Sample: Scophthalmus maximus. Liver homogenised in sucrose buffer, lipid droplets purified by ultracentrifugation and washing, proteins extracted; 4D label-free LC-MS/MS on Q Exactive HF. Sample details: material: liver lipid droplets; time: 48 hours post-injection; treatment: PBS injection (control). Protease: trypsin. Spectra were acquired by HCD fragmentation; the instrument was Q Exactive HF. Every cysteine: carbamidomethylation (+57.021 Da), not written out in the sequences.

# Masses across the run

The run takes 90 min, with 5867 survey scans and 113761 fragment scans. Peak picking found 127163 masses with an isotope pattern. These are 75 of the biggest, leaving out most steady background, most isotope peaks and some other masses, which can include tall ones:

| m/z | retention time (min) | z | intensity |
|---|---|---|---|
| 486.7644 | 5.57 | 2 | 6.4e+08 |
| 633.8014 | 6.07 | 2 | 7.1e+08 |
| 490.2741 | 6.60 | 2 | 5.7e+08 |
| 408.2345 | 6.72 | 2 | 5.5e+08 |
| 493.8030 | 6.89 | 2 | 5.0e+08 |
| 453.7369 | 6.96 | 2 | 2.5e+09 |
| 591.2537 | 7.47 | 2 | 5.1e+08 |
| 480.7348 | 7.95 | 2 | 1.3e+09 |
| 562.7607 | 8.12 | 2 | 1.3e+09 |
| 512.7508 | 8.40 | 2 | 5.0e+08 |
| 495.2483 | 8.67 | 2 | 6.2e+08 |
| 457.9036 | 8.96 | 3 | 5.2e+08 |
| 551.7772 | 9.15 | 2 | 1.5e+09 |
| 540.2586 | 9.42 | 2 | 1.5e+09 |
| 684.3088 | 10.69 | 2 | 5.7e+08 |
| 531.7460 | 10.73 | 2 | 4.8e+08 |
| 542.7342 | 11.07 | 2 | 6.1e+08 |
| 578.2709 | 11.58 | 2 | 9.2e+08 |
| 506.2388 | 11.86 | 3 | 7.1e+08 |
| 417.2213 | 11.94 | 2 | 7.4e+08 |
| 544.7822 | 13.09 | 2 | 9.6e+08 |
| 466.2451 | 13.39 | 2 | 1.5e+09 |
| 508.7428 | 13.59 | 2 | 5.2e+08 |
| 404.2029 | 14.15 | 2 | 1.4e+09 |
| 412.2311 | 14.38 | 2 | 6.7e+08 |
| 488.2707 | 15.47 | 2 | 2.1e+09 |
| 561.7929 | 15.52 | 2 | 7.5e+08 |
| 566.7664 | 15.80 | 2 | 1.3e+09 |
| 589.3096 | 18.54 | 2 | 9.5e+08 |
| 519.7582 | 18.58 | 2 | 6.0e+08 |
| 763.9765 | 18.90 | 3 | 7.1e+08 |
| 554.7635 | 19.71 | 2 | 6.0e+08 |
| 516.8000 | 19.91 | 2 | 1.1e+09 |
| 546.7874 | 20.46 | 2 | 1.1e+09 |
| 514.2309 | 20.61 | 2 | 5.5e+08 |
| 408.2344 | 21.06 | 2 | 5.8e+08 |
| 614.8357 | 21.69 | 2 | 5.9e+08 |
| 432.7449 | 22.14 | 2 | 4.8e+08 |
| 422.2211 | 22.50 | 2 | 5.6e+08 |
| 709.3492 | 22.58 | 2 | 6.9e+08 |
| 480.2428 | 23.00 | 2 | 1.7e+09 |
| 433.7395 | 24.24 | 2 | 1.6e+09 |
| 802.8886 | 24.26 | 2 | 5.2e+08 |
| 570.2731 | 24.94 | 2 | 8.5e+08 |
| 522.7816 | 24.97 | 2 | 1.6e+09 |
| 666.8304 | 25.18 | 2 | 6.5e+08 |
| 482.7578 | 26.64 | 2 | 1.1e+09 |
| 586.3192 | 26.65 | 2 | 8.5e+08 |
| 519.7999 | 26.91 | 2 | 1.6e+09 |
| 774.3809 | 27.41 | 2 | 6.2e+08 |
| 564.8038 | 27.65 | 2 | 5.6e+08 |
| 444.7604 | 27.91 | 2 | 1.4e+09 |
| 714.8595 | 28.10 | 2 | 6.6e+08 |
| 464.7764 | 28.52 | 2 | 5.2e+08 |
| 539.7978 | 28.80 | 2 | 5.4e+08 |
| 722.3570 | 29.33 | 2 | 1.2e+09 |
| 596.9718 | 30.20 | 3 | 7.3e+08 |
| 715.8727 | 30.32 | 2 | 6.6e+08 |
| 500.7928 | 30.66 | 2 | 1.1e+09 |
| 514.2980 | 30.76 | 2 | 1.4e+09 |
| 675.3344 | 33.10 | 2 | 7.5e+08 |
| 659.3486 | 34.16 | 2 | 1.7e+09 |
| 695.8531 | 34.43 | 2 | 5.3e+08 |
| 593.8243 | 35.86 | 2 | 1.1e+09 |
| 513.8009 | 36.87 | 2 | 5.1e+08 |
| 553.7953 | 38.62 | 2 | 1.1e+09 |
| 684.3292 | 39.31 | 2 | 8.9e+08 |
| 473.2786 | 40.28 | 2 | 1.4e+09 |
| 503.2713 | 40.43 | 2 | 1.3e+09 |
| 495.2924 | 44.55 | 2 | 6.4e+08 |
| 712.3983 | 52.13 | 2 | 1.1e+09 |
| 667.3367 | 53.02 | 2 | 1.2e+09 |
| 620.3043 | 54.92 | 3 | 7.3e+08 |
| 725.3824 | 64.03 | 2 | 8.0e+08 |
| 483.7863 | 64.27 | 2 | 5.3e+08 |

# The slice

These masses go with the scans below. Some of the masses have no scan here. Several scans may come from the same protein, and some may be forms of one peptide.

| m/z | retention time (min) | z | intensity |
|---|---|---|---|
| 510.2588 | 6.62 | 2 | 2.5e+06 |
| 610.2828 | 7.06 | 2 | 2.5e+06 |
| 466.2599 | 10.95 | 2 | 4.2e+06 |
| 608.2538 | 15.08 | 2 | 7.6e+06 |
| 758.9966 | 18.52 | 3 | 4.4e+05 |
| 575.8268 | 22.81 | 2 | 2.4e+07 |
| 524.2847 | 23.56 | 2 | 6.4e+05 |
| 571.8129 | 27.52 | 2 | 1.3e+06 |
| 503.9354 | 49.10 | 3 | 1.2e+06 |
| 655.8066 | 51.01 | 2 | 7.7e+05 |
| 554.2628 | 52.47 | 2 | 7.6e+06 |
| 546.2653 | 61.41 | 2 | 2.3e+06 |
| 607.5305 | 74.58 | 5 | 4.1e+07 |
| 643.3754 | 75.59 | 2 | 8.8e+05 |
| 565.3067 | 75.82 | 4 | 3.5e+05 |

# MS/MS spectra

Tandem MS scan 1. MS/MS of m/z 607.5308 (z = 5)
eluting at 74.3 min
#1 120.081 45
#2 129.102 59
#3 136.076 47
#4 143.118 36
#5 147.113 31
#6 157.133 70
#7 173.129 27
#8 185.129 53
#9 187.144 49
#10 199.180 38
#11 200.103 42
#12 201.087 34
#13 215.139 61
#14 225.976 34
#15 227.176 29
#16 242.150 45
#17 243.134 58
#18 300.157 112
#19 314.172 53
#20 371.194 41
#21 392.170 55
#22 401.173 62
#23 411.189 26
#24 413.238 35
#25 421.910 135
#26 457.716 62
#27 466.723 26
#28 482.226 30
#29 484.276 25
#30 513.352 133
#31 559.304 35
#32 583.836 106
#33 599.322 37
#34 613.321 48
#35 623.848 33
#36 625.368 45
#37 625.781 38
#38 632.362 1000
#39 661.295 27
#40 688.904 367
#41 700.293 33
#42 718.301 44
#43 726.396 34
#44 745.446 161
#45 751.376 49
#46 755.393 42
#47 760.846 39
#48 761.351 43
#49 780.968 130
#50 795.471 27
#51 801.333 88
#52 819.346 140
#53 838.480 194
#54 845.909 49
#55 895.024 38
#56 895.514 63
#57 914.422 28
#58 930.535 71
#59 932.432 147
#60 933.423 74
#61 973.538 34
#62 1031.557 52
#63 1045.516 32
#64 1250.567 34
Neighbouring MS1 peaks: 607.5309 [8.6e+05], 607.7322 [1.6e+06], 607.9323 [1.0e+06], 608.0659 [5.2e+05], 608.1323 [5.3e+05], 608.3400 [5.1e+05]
Annotated peaks: none made
Likeliest peptide: unidentified

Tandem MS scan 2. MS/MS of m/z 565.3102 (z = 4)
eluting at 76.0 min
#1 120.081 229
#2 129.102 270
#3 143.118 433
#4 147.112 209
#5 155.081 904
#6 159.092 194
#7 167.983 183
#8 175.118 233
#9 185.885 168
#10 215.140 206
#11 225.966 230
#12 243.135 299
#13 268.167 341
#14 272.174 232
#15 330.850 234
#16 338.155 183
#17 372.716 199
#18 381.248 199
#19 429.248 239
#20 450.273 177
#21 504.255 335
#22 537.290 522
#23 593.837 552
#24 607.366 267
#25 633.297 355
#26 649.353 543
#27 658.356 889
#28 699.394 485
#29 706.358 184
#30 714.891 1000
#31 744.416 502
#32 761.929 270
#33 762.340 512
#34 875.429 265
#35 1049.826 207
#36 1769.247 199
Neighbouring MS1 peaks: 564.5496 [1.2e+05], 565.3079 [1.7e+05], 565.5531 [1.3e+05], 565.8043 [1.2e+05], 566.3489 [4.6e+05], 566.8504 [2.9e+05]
Annotated peaks: none made
Likeliest peptide: unidentified

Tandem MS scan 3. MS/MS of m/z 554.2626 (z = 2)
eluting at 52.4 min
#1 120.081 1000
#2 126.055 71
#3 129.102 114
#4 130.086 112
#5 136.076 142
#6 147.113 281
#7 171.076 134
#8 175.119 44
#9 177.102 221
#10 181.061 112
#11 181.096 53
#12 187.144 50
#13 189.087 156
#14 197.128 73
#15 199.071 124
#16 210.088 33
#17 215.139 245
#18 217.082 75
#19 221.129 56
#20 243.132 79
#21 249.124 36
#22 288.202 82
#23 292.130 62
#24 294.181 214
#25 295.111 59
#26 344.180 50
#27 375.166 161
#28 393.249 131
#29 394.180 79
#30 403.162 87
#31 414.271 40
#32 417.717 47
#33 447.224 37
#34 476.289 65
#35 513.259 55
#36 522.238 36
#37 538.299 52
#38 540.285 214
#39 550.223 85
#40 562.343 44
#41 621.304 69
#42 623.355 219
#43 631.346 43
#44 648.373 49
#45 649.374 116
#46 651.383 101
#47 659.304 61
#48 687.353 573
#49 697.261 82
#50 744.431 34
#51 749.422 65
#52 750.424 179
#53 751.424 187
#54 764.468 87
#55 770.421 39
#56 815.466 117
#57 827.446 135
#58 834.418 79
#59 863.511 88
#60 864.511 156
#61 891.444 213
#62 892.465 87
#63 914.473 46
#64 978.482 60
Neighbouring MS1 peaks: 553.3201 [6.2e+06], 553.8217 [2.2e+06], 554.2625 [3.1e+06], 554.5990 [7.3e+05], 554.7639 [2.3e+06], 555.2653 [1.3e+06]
Annotated peaks: 147.113: y1; 294.181: y2; 393.249: y3; 540.285: y4; 687.353: y5; 344.180: y5^2+; 834.418: y6; 417.717: y6^2+; 891.444: y7; 978.482: y8; 217.082: b2; 129.102: y1-H2O; 130.086: y1-NH3; 476.289: y4-CH4SO; 623.355: y5-CH4SO; 770.421: y6-CH4SO; 827.446: y7-CH4SO; 914.473: y8-CH4SO; 199.071: b2-H2O; 403.162: b4-H2O; 697.261: b6-H2O; 189.087: a2; 292.130: internal SGF; 295.111: internal FM[Oxidation]; 394.180: internal FM[Oxidation]V; 120.081: immonium F
Likeliest peptide: ESGFFM[Oxidation]VFK (0.99)

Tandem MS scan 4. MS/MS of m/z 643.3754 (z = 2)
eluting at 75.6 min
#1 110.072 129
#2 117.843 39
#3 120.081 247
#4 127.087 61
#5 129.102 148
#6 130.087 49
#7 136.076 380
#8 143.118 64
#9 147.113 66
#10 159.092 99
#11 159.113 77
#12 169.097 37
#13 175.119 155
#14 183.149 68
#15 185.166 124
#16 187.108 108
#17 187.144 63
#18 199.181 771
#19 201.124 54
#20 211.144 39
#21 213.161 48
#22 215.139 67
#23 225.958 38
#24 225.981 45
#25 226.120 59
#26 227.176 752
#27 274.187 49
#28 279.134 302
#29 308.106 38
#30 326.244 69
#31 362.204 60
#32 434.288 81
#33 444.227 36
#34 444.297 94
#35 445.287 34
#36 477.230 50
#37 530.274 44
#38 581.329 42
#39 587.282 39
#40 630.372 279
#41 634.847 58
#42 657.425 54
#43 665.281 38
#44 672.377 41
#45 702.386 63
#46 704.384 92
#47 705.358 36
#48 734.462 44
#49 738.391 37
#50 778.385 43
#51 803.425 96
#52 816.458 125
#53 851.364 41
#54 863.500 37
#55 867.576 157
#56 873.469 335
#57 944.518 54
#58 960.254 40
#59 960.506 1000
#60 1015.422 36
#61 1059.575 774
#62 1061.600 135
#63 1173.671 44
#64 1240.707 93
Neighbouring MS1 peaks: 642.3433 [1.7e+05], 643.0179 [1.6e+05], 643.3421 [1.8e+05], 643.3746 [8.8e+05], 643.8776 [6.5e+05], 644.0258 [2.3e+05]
Annotated peaks: 175.119: y1; 274.187: y2; 444.297: y4; 630.372: y5; 816.458: y6; 873.469: y7; 960.506: y8; 1059.575: y9; 227.176: b2; 326.244: b3; 199.181: a2; 159.113: internal VS-CO; 169.097: internal VS-H2O; 185.166: internal LV-CO; 187.108: internal VS; 213.161: internal LV; 159.092: immonium W
Likeliest peptide: LLVSGWWGLVR (0.99)

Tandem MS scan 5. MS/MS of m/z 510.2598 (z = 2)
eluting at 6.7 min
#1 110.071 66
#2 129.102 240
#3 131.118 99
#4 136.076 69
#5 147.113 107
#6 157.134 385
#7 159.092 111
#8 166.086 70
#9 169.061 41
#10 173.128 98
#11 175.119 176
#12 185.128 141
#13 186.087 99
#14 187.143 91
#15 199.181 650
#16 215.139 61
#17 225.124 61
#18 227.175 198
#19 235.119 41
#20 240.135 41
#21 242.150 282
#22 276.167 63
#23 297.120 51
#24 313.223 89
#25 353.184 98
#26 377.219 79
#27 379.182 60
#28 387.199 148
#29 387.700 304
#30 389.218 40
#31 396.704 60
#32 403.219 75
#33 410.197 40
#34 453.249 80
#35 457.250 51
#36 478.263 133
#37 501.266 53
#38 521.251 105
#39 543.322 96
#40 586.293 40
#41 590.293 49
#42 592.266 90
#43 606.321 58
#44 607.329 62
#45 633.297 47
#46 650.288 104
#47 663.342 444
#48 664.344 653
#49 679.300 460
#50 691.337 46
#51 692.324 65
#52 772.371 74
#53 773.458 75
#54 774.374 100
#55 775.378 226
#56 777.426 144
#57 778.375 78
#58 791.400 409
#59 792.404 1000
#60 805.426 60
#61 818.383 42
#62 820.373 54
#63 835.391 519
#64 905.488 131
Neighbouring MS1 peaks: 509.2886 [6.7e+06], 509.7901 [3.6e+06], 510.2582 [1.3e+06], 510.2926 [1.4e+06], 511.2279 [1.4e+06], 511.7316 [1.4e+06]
Annotated peaks: 175.119: y1; 592.266: y5; 679.300: y6; 778.375: y7; 835.391: y8; 185.128: b2; 242.150: b3; 157.134: a2
Likeliest peptide: ALGVSSQSDR (0.99)

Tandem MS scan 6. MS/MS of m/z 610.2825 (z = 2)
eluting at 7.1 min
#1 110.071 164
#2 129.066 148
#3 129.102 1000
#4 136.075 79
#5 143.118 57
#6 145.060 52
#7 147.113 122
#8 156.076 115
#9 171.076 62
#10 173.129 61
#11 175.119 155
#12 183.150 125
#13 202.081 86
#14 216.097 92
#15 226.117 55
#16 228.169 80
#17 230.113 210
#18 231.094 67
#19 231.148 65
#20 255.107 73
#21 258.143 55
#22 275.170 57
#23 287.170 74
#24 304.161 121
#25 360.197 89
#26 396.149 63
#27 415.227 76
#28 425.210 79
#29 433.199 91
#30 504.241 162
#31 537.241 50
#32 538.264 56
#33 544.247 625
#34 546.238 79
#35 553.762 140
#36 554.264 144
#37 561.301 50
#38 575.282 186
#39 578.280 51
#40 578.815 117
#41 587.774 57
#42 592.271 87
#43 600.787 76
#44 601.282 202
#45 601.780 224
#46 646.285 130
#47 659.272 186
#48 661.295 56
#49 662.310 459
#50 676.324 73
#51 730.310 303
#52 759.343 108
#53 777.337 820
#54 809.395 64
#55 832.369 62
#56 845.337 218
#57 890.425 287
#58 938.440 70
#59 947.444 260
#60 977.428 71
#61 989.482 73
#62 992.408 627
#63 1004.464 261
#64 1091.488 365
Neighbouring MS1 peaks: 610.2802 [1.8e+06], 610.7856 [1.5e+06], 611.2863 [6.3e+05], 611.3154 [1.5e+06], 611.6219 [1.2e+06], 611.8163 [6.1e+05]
Annotated peaks: 175.119: y1; 304.161: y2; 433.199: y3; 504.241: y4; 575.282: y5; 662.310: y6; 777.337: y7; 890.425: y8; 947.444: y9; 1004.464: y10; 1091.488: y11; 129.066: b2; 216.097: b3; 537.241: y11-H2O^2+; 255.107: b4-H2O; 425.210: b6-H2O; 202.081: internal SGG; 230.113: internal SAA
Likeliest peptide: GASGGLDSAAEER (0.99)

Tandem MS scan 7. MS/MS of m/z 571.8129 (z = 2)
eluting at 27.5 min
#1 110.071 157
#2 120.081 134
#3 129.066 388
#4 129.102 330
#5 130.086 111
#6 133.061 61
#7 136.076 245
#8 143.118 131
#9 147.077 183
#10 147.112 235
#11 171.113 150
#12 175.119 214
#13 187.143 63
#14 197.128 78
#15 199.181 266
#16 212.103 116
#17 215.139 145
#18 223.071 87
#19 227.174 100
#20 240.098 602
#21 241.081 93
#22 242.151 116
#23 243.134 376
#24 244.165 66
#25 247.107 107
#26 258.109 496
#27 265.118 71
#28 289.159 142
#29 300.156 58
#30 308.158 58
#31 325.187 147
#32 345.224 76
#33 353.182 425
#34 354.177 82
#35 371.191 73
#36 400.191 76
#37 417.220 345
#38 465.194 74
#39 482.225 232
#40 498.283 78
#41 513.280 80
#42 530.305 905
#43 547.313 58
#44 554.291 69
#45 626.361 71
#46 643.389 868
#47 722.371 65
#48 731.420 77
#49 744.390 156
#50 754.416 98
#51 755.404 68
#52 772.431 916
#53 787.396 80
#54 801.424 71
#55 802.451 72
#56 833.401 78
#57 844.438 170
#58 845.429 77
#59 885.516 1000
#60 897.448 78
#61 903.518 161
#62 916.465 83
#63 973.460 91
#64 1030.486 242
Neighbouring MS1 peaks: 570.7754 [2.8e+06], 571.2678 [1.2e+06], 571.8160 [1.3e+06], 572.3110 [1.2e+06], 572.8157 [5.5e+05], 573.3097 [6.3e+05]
Annotated peaks: 175.119: y1; 289.159: y2; 417.220: y3; 530.305: y4; 643.389: y5; 772.431: y6; 885.516: y7; 258.109: b2; 371.191: b3; 400.191: y3-NH3; 513.280: y4-NH3; 626.361: y5-NH3; 754.416: y6-H2O; 755.404: y6-NH3; 498.283: y8-H2O^2+; 240.098: b2-H2O; 241.081: b2-NH3; 353.182: b3-H2O; 482.225: b4-H2O; 199.181: internal IL-CO; 215.139: internal LE-CO; 227.174: internal IL; 242.151: internal QL; 243.134: internal LE
Likeliest peptide: EQLEILQNR (0.99)

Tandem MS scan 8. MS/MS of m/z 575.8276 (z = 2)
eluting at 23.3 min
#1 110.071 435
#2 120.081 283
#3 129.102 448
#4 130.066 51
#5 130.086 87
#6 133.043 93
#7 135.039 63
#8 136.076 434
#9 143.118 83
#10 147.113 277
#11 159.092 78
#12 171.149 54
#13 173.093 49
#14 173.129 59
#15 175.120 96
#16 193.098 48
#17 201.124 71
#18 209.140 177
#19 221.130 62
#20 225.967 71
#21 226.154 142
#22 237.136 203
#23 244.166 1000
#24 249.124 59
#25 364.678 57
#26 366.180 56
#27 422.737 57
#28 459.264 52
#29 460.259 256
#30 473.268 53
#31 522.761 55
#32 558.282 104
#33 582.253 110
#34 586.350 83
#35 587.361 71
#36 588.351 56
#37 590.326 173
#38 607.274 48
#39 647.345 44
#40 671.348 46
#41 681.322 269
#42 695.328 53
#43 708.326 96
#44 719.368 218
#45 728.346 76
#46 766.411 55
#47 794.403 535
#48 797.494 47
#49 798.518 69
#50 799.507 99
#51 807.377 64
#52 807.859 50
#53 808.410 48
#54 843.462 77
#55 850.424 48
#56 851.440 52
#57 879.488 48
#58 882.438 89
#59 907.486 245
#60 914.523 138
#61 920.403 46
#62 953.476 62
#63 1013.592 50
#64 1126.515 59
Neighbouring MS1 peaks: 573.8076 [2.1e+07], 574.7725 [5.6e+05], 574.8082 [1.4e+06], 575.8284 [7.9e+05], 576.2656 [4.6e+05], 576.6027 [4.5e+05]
Annotated peaks: 147.113: y1; 244.166: y2; 914.523: y8; 1013.592: y9; 237.136: b2; 366.180: b3; 582.253: b5; 681.322: b6; 794.403: b7; 907.486: b8; 129.102: y1-H2O; 130.086: y1-NH3; 226.154: y2-H2O; 209.140: a2; 766.411: a7; 110.071: immonium H
Likeliest peptide: HVETDVLIPK (0.99)
Likely co-fragmented peptide: IDEDKDGFVTAEEMK, charge 3, m/z 576.27; its peaks: 607.274: y5; 708.326: y6; 920.403: b8; 1126.515: y10

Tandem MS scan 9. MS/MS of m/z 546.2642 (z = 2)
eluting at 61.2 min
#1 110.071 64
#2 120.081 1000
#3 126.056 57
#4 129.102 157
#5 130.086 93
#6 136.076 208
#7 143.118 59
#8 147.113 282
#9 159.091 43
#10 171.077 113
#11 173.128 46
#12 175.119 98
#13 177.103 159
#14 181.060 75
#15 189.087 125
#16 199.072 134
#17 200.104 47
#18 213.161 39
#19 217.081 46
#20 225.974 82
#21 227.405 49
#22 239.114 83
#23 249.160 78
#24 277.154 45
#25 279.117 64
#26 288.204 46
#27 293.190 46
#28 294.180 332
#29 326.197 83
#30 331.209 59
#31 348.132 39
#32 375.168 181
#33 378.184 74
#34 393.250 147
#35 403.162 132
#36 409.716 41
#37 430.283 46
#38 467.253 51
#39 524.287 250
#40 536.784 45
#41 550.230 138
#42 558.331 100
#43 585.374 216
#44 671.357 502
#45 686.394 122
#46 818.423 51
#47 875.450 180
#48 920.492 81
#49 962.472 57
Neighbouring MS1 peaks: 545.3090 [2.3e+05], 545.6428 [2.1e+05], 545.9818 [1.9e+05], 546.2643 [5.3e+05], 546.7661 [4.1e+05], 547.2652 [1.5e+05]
Compared with scan 3, this peptide measures about 16.00 Da lighter. The peaks in common include that scan's b2, y1, y2 and y3. Moved by the same mass, divided by the ion's charge: scan 3's y4 to 524.287, y5 to 671.357, y6 to 818.423, y6^2+ to 409.716, y7 to 875.450.
Annotated peaks: 147.113: y1; 294.180: y2; 393.250: y3; 524.287: y4; 671.357: y5; 818.423: y6; 409.716: y6^2+; 875.450: y7; 962.472: y8; 217.081: b2; 129.102: y1-H2O; 130.086: y1-NH3; 277.154: y2-NH3; 199.072: b2-H2O; 403.162: b4-H2O; 550.230: b5-H2O; 189.087: a2; 279.117: internal FM; 378.184: internal FMV; 120.081: immonium F
Likeliest peptide: ESGFFMVFK (0.99)

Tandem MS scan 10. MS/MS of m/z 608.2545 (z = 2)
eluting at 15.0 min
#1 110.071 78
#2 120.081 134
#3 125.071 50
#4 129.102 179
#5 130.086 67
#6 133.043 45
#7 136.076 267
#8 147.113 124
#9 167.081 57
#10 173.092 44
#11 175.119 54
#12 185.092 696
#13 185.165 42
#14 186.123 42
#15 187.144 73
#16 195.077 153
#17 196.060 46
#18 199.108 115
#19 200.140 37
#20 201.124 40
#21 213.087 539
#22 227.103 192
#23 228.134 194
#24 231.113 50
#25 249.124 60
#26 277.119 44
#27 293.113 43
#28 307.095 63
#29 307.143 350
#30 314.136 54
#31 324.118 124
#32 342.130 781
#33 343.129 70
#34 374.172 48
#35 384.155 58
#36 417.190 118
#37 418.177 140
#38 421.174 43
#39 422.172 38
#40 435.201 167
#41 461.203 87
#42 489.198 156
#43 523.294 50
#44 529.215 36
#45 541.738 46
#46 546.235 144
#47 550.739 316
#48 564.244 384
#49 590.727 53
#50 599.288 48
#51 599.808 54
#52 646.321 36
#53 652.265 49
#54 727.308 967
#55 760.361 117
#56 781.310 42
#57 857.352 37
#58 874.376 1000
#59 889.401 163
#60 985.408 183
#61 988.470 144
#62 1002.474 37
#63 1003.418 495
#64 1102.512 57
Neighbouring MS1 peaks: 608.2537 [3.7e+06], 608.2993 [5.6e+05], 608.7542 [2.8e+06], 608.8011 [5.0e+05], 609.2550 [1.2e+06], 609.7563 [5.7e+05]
Annotated peaks: 147.113: y1; 307.143: y2; 435.201: y3; 564.244: y4; 727.308: y5; 874.376: y6; 1003.418: y7; 550.739: y8^2+; 213.087: b2; 342.130: b3; 489.198: b4; 652.265: b5; 781.310: b6; 129.102: y1-H2O; 130.086: y1-NH3; 417.190: y3-H2O; 418.177: y3-NH3; 546.235: y4-H2O; 857.352: y6-NH3; 985.408: y7-H2O; 541.738: y8-H2O^2+; 195.077: b2-H2O; 324.118: b3-H2O; 185.092: a2; 314.136: a3; 461.203: a4; 199.108: internal PE-CO; 227.103: internal PE; 249.124: internal EF-CO; 277.119: internal EF; 293.113: internal YE; 374.172: internal PEF; 421.174: internal YEQ; 120.081: immonium F; 133.043: immonium C(cam); 136.076: immonium Y
Likeliest peptide: DPEFYEQCK (0.99)

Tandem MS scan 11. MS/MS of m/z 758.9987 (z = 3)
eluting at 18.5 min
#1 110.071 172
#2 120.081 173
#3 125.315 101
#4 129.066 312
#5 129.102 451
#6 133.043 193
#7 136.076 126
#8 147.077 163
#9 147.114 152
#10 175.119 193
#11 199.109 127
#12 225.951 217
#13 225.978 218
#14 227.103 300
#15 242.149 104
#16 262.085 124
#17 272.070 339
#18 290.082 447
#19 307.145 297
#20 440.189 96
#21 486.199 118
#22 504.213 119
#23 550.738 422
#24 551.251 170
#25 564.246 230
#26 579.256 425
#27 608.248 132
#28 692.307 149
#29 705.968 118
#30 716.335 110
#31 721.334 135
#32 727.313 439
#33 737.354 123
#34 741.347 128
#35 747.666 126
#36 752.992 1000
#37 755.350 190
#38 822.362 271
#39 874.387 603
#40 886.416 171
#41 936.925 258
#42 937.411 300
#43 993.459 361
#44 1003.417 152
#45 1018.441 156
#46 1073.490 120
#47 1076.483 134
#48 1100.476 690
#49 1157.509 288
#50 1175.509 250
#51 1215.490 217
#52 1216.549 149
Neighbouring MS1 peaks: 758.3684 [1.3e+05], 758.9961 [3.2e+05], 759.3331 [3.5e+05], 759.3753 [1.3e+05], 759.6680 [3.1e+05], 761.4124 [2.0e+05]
Relative to scan 10, the neutral mass is about 1059.48 Da heavier. Shared peaks include scan 10's y1, y2, y4, y5, y6, y7 and y8^2+.
Annotated peaks: 147.114: y1; 307.145: y2; 564.246: y4; 727.313: y5; 874.387: y6; 1003.417: y7; 1100.476: y8; 550.738: y8^2+; 1215.490: y9; 608.248: y9^2+; 822.362: y12^2+; 936.925: y14^2+; 993.459: y15^2+; 1073.490: y16^2+; 290.082: b2; 504.213: b4; 1175.509: b9; 129.102: y1-H2O; 272.070: b2-H2O; 486.199: b4-H2O; 1157.509: b9-H2O; 579.256: b9-H2O^2+; 692.307: b11-H2O^2+; 262.085: a2; 752.992: precursor-H2O^3+; 199.109: internal PE-CO; 227.103: internal PE; 110.071: immonium H; 120.081: immonium F; 133.043: immonium C(cam); 136.076: immonium Y
Likeliest peptide: ECLTQHYKDPEFYEQCK (0.99)

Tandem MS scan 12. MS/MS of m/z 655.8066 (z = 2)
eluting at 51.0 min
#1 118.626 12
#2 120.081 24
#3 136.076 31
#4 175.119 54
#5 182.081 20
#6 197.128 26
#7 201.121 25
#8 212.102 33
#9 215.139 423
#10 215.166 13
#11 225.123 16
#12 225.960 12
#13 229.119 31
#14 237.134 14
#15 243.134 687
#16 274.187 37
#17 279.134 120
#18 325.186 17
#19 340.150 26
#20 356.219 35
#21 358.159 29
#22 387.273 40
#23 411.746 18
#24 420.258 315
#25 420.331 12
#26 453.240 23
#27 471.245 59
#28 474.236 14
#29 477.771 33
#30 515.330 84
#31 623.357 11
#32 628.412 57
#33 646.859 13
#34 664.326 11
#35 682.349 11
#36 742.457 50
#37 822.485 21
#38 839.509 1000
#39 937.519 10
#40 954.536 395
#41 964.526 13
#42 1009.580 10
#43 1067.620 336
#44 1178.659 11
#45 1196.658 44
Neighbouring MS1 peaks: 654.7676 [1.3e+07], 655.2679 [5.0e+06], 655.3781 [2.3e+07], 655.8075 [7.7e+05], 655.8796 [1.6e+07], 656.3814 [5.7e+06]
Annotated peaks: none made
Likeliest peptide: unidentified

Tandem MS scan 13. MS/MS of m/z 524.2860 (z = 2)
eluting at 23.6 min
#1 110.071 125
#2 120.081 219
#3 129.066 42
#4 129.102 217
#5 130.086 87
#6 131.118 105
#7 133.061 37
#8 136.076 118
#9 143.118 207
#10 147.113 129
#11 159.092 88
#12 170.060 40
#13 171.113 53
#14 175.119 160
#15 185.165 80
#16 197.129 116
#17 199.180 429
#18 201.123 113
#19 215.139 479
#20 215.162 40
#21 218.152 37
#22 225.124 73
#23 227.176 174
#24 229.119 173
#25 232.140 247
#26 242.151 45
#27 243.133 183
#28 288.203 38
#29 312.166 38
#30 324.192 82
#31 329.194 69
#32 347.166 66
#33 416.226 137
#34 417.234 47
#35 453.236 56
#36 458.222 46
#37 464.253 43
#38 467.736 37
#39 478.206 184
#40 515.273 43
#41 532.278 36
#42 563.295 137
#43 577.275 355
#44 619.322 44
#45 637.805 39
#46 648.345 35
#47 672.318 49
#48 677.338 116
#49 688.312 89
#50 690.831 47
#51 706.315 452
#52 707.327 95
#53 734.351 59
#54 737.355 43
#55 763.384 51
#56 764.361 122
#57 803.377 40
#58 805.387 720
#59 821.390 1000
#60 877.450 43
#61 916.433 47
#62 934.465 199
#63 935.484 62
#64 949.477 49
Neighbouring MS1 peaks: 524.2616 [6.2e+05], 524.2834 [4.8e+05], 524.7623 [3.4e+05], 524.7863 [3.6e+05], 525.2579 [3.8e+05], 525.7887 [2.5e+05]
Annotated peaks: 175.119: y1; 232.140: y2; 329.194: y3; 416.226: y4; 563.295: y5; 677.338: y6; 764.361: y7; 821.390: y8; 934.465: y9; 467.736: y9^2+; 227.176: b2; 312.166: y3-NH3; 803.377: y8-H2O; 199.180: a2; 515.273: precursor-H2O^2+; 120.081: immonium F
Likeliest peptide: ILGSNFSPGR (0.90)

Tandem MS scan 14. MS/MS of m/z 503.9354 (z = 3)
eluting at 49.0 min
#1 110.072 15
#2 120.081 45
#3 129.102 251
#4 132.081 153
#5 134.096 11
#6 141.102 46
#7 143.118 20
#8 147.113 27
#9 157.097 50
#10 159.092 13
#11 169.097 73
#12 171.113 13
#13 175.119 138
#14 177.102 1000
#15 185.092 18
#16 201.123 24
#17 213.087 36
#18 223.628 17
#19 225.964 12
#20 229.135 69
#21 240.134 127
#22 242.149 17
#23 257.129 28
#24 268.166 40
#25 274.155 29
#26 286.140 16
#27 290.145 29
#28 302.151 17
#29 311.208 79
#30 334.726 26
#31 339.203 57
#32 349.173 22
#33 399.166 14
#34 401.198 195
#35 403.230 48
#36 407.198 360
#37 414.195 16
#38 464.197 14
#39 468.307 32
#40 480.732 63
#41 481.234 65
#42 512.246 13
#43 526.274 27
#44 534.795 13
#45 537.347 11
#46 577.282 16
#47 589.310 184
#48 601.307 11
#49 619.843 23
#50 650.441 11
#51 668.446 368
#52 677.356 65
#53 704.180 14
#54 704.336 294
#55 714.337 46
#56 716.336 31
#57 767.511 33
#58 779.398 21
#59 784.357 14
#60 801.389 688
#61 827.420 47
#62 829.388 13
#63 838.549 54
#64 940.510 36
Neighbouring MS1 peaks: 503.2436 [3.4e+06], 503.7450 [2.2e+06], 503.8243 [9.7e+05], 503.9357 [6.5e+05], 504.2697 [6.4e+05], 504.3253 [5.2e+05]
Annotated peaks: 147.113: y1; 349.173: y3; 464.197: y4; 577.282: y5; 714.337: y6; 827.420: y7; 940.510: y8; 534.795: y9^2+; 619.843: y11^2+; 677.356: y12^2+; 157.097: b2; 526.274: y9-NH3^2+; 129.102: a2; 110.072: immonium H
Likeliest peptide: GVDGLQLLHLDSDK (0.90)

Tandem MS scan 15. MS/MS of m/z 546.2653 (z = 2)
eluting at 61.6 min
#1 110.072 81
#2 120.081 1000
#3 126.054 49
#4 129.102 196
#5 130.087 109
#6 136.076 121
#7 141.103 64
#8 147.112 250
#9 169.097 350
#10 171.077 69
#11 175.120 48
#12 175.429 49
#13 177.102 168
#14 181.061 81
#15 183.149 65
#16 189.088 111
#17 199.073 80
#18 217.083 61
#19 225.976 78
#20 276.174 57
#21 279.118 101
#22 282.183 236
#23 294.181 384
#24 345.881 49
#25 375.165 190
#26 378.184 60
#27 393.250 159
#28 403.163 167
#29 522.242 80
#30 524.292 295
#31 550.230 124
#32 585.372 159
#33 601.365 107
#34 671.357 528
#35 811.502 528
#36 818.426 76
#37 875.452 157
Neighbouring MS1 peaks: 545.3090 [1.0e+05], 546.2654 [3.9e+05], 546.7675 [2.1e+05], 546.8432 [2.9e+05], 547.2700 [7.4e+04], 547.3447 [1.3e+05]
The same precursor as scan 9 and at about the same time. Recurring here: that scan's b2, y1, y2, y3, y4, y5, y6 and y7.
Annotated peaks: 147.112: y1; 294.181: y2; 393.250: y3; 524.292: y4; 671.357: y5; 818.426: y6; 875.452: y7; 217.083: b2; 129.102: y1-H2O; 130.087: y1-NH3; 199.073: b2-H2O; 403.163: b4-H2O; 550.230: b5-H2O; 189.088: a2; 279.118: internal FM; 378.184: internal FMV; 120.081: immonium F
Likeliest peptide: ESGFFMVFK (0.99)

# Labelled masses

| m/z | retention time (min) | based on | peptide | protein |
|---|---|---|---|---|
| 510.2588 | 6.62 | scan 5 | ALGVSSQSDR | Neurabin-1 (A0A6A4S5L6) |
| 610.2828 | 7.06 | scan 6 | GASGGLDSAAEER | Neurabin-1 (A0A6A4S5L6) |
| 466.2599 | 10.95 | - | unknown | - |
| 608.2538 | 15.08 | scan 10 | DPEFYEQCK | cmc1 |
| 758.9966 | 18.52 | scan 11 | ECLTQHYKDPEFYEQCK | cmc1 |
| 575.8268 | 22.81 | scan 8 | HVETDVLIPK | cmc1 |
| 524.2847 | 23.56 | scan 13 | ILGSNFSPGR | Neurabin-1 (A0A6A4S5L6) |
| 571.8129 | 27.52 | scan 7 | EQLEILQNR | Neurabin-1 (A0A6A4S5L6) |
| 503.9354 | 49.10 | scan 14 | GVDGLQLLHLDSDK | Neurabin-1 (A0A6A4S5L6) |
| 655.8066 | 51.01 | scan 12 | unknown | - |
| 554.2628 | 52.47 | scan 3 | ESGFFM[Oxidation]VFK | cmc1 |
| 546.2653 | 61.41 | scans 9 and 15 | ESGFFMVFK | cmc1 |
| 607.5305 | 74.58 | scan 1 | unknown | - |
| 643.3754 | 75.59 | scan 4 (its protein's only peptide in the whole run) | LLVSGWWGLVR | Vacuolar protein sorting-associated protein 51 homolog (A0A6A4SZG9) (rests on one peptide) |
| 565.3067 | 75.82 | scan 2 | unknown | - |

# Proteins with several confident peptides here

- Scans 3, 8, 9, 10, 11 and 15: 4 peptides of COX assembly mitochondrial protein (cmc1, A0A8D3CFX4). These scans cover residues 13-22, 45-53 and 63-79 of its 107 residues.
- Scans 5, 6, 7, 13 and 14: 5 peptides of Neurabin-1 (F2P81_021168, A0A6A4S5L6). These scans cover residues 822-831, 980-988, 996-1008, 1317-1330 and 1333-1342 of its 1384 residues.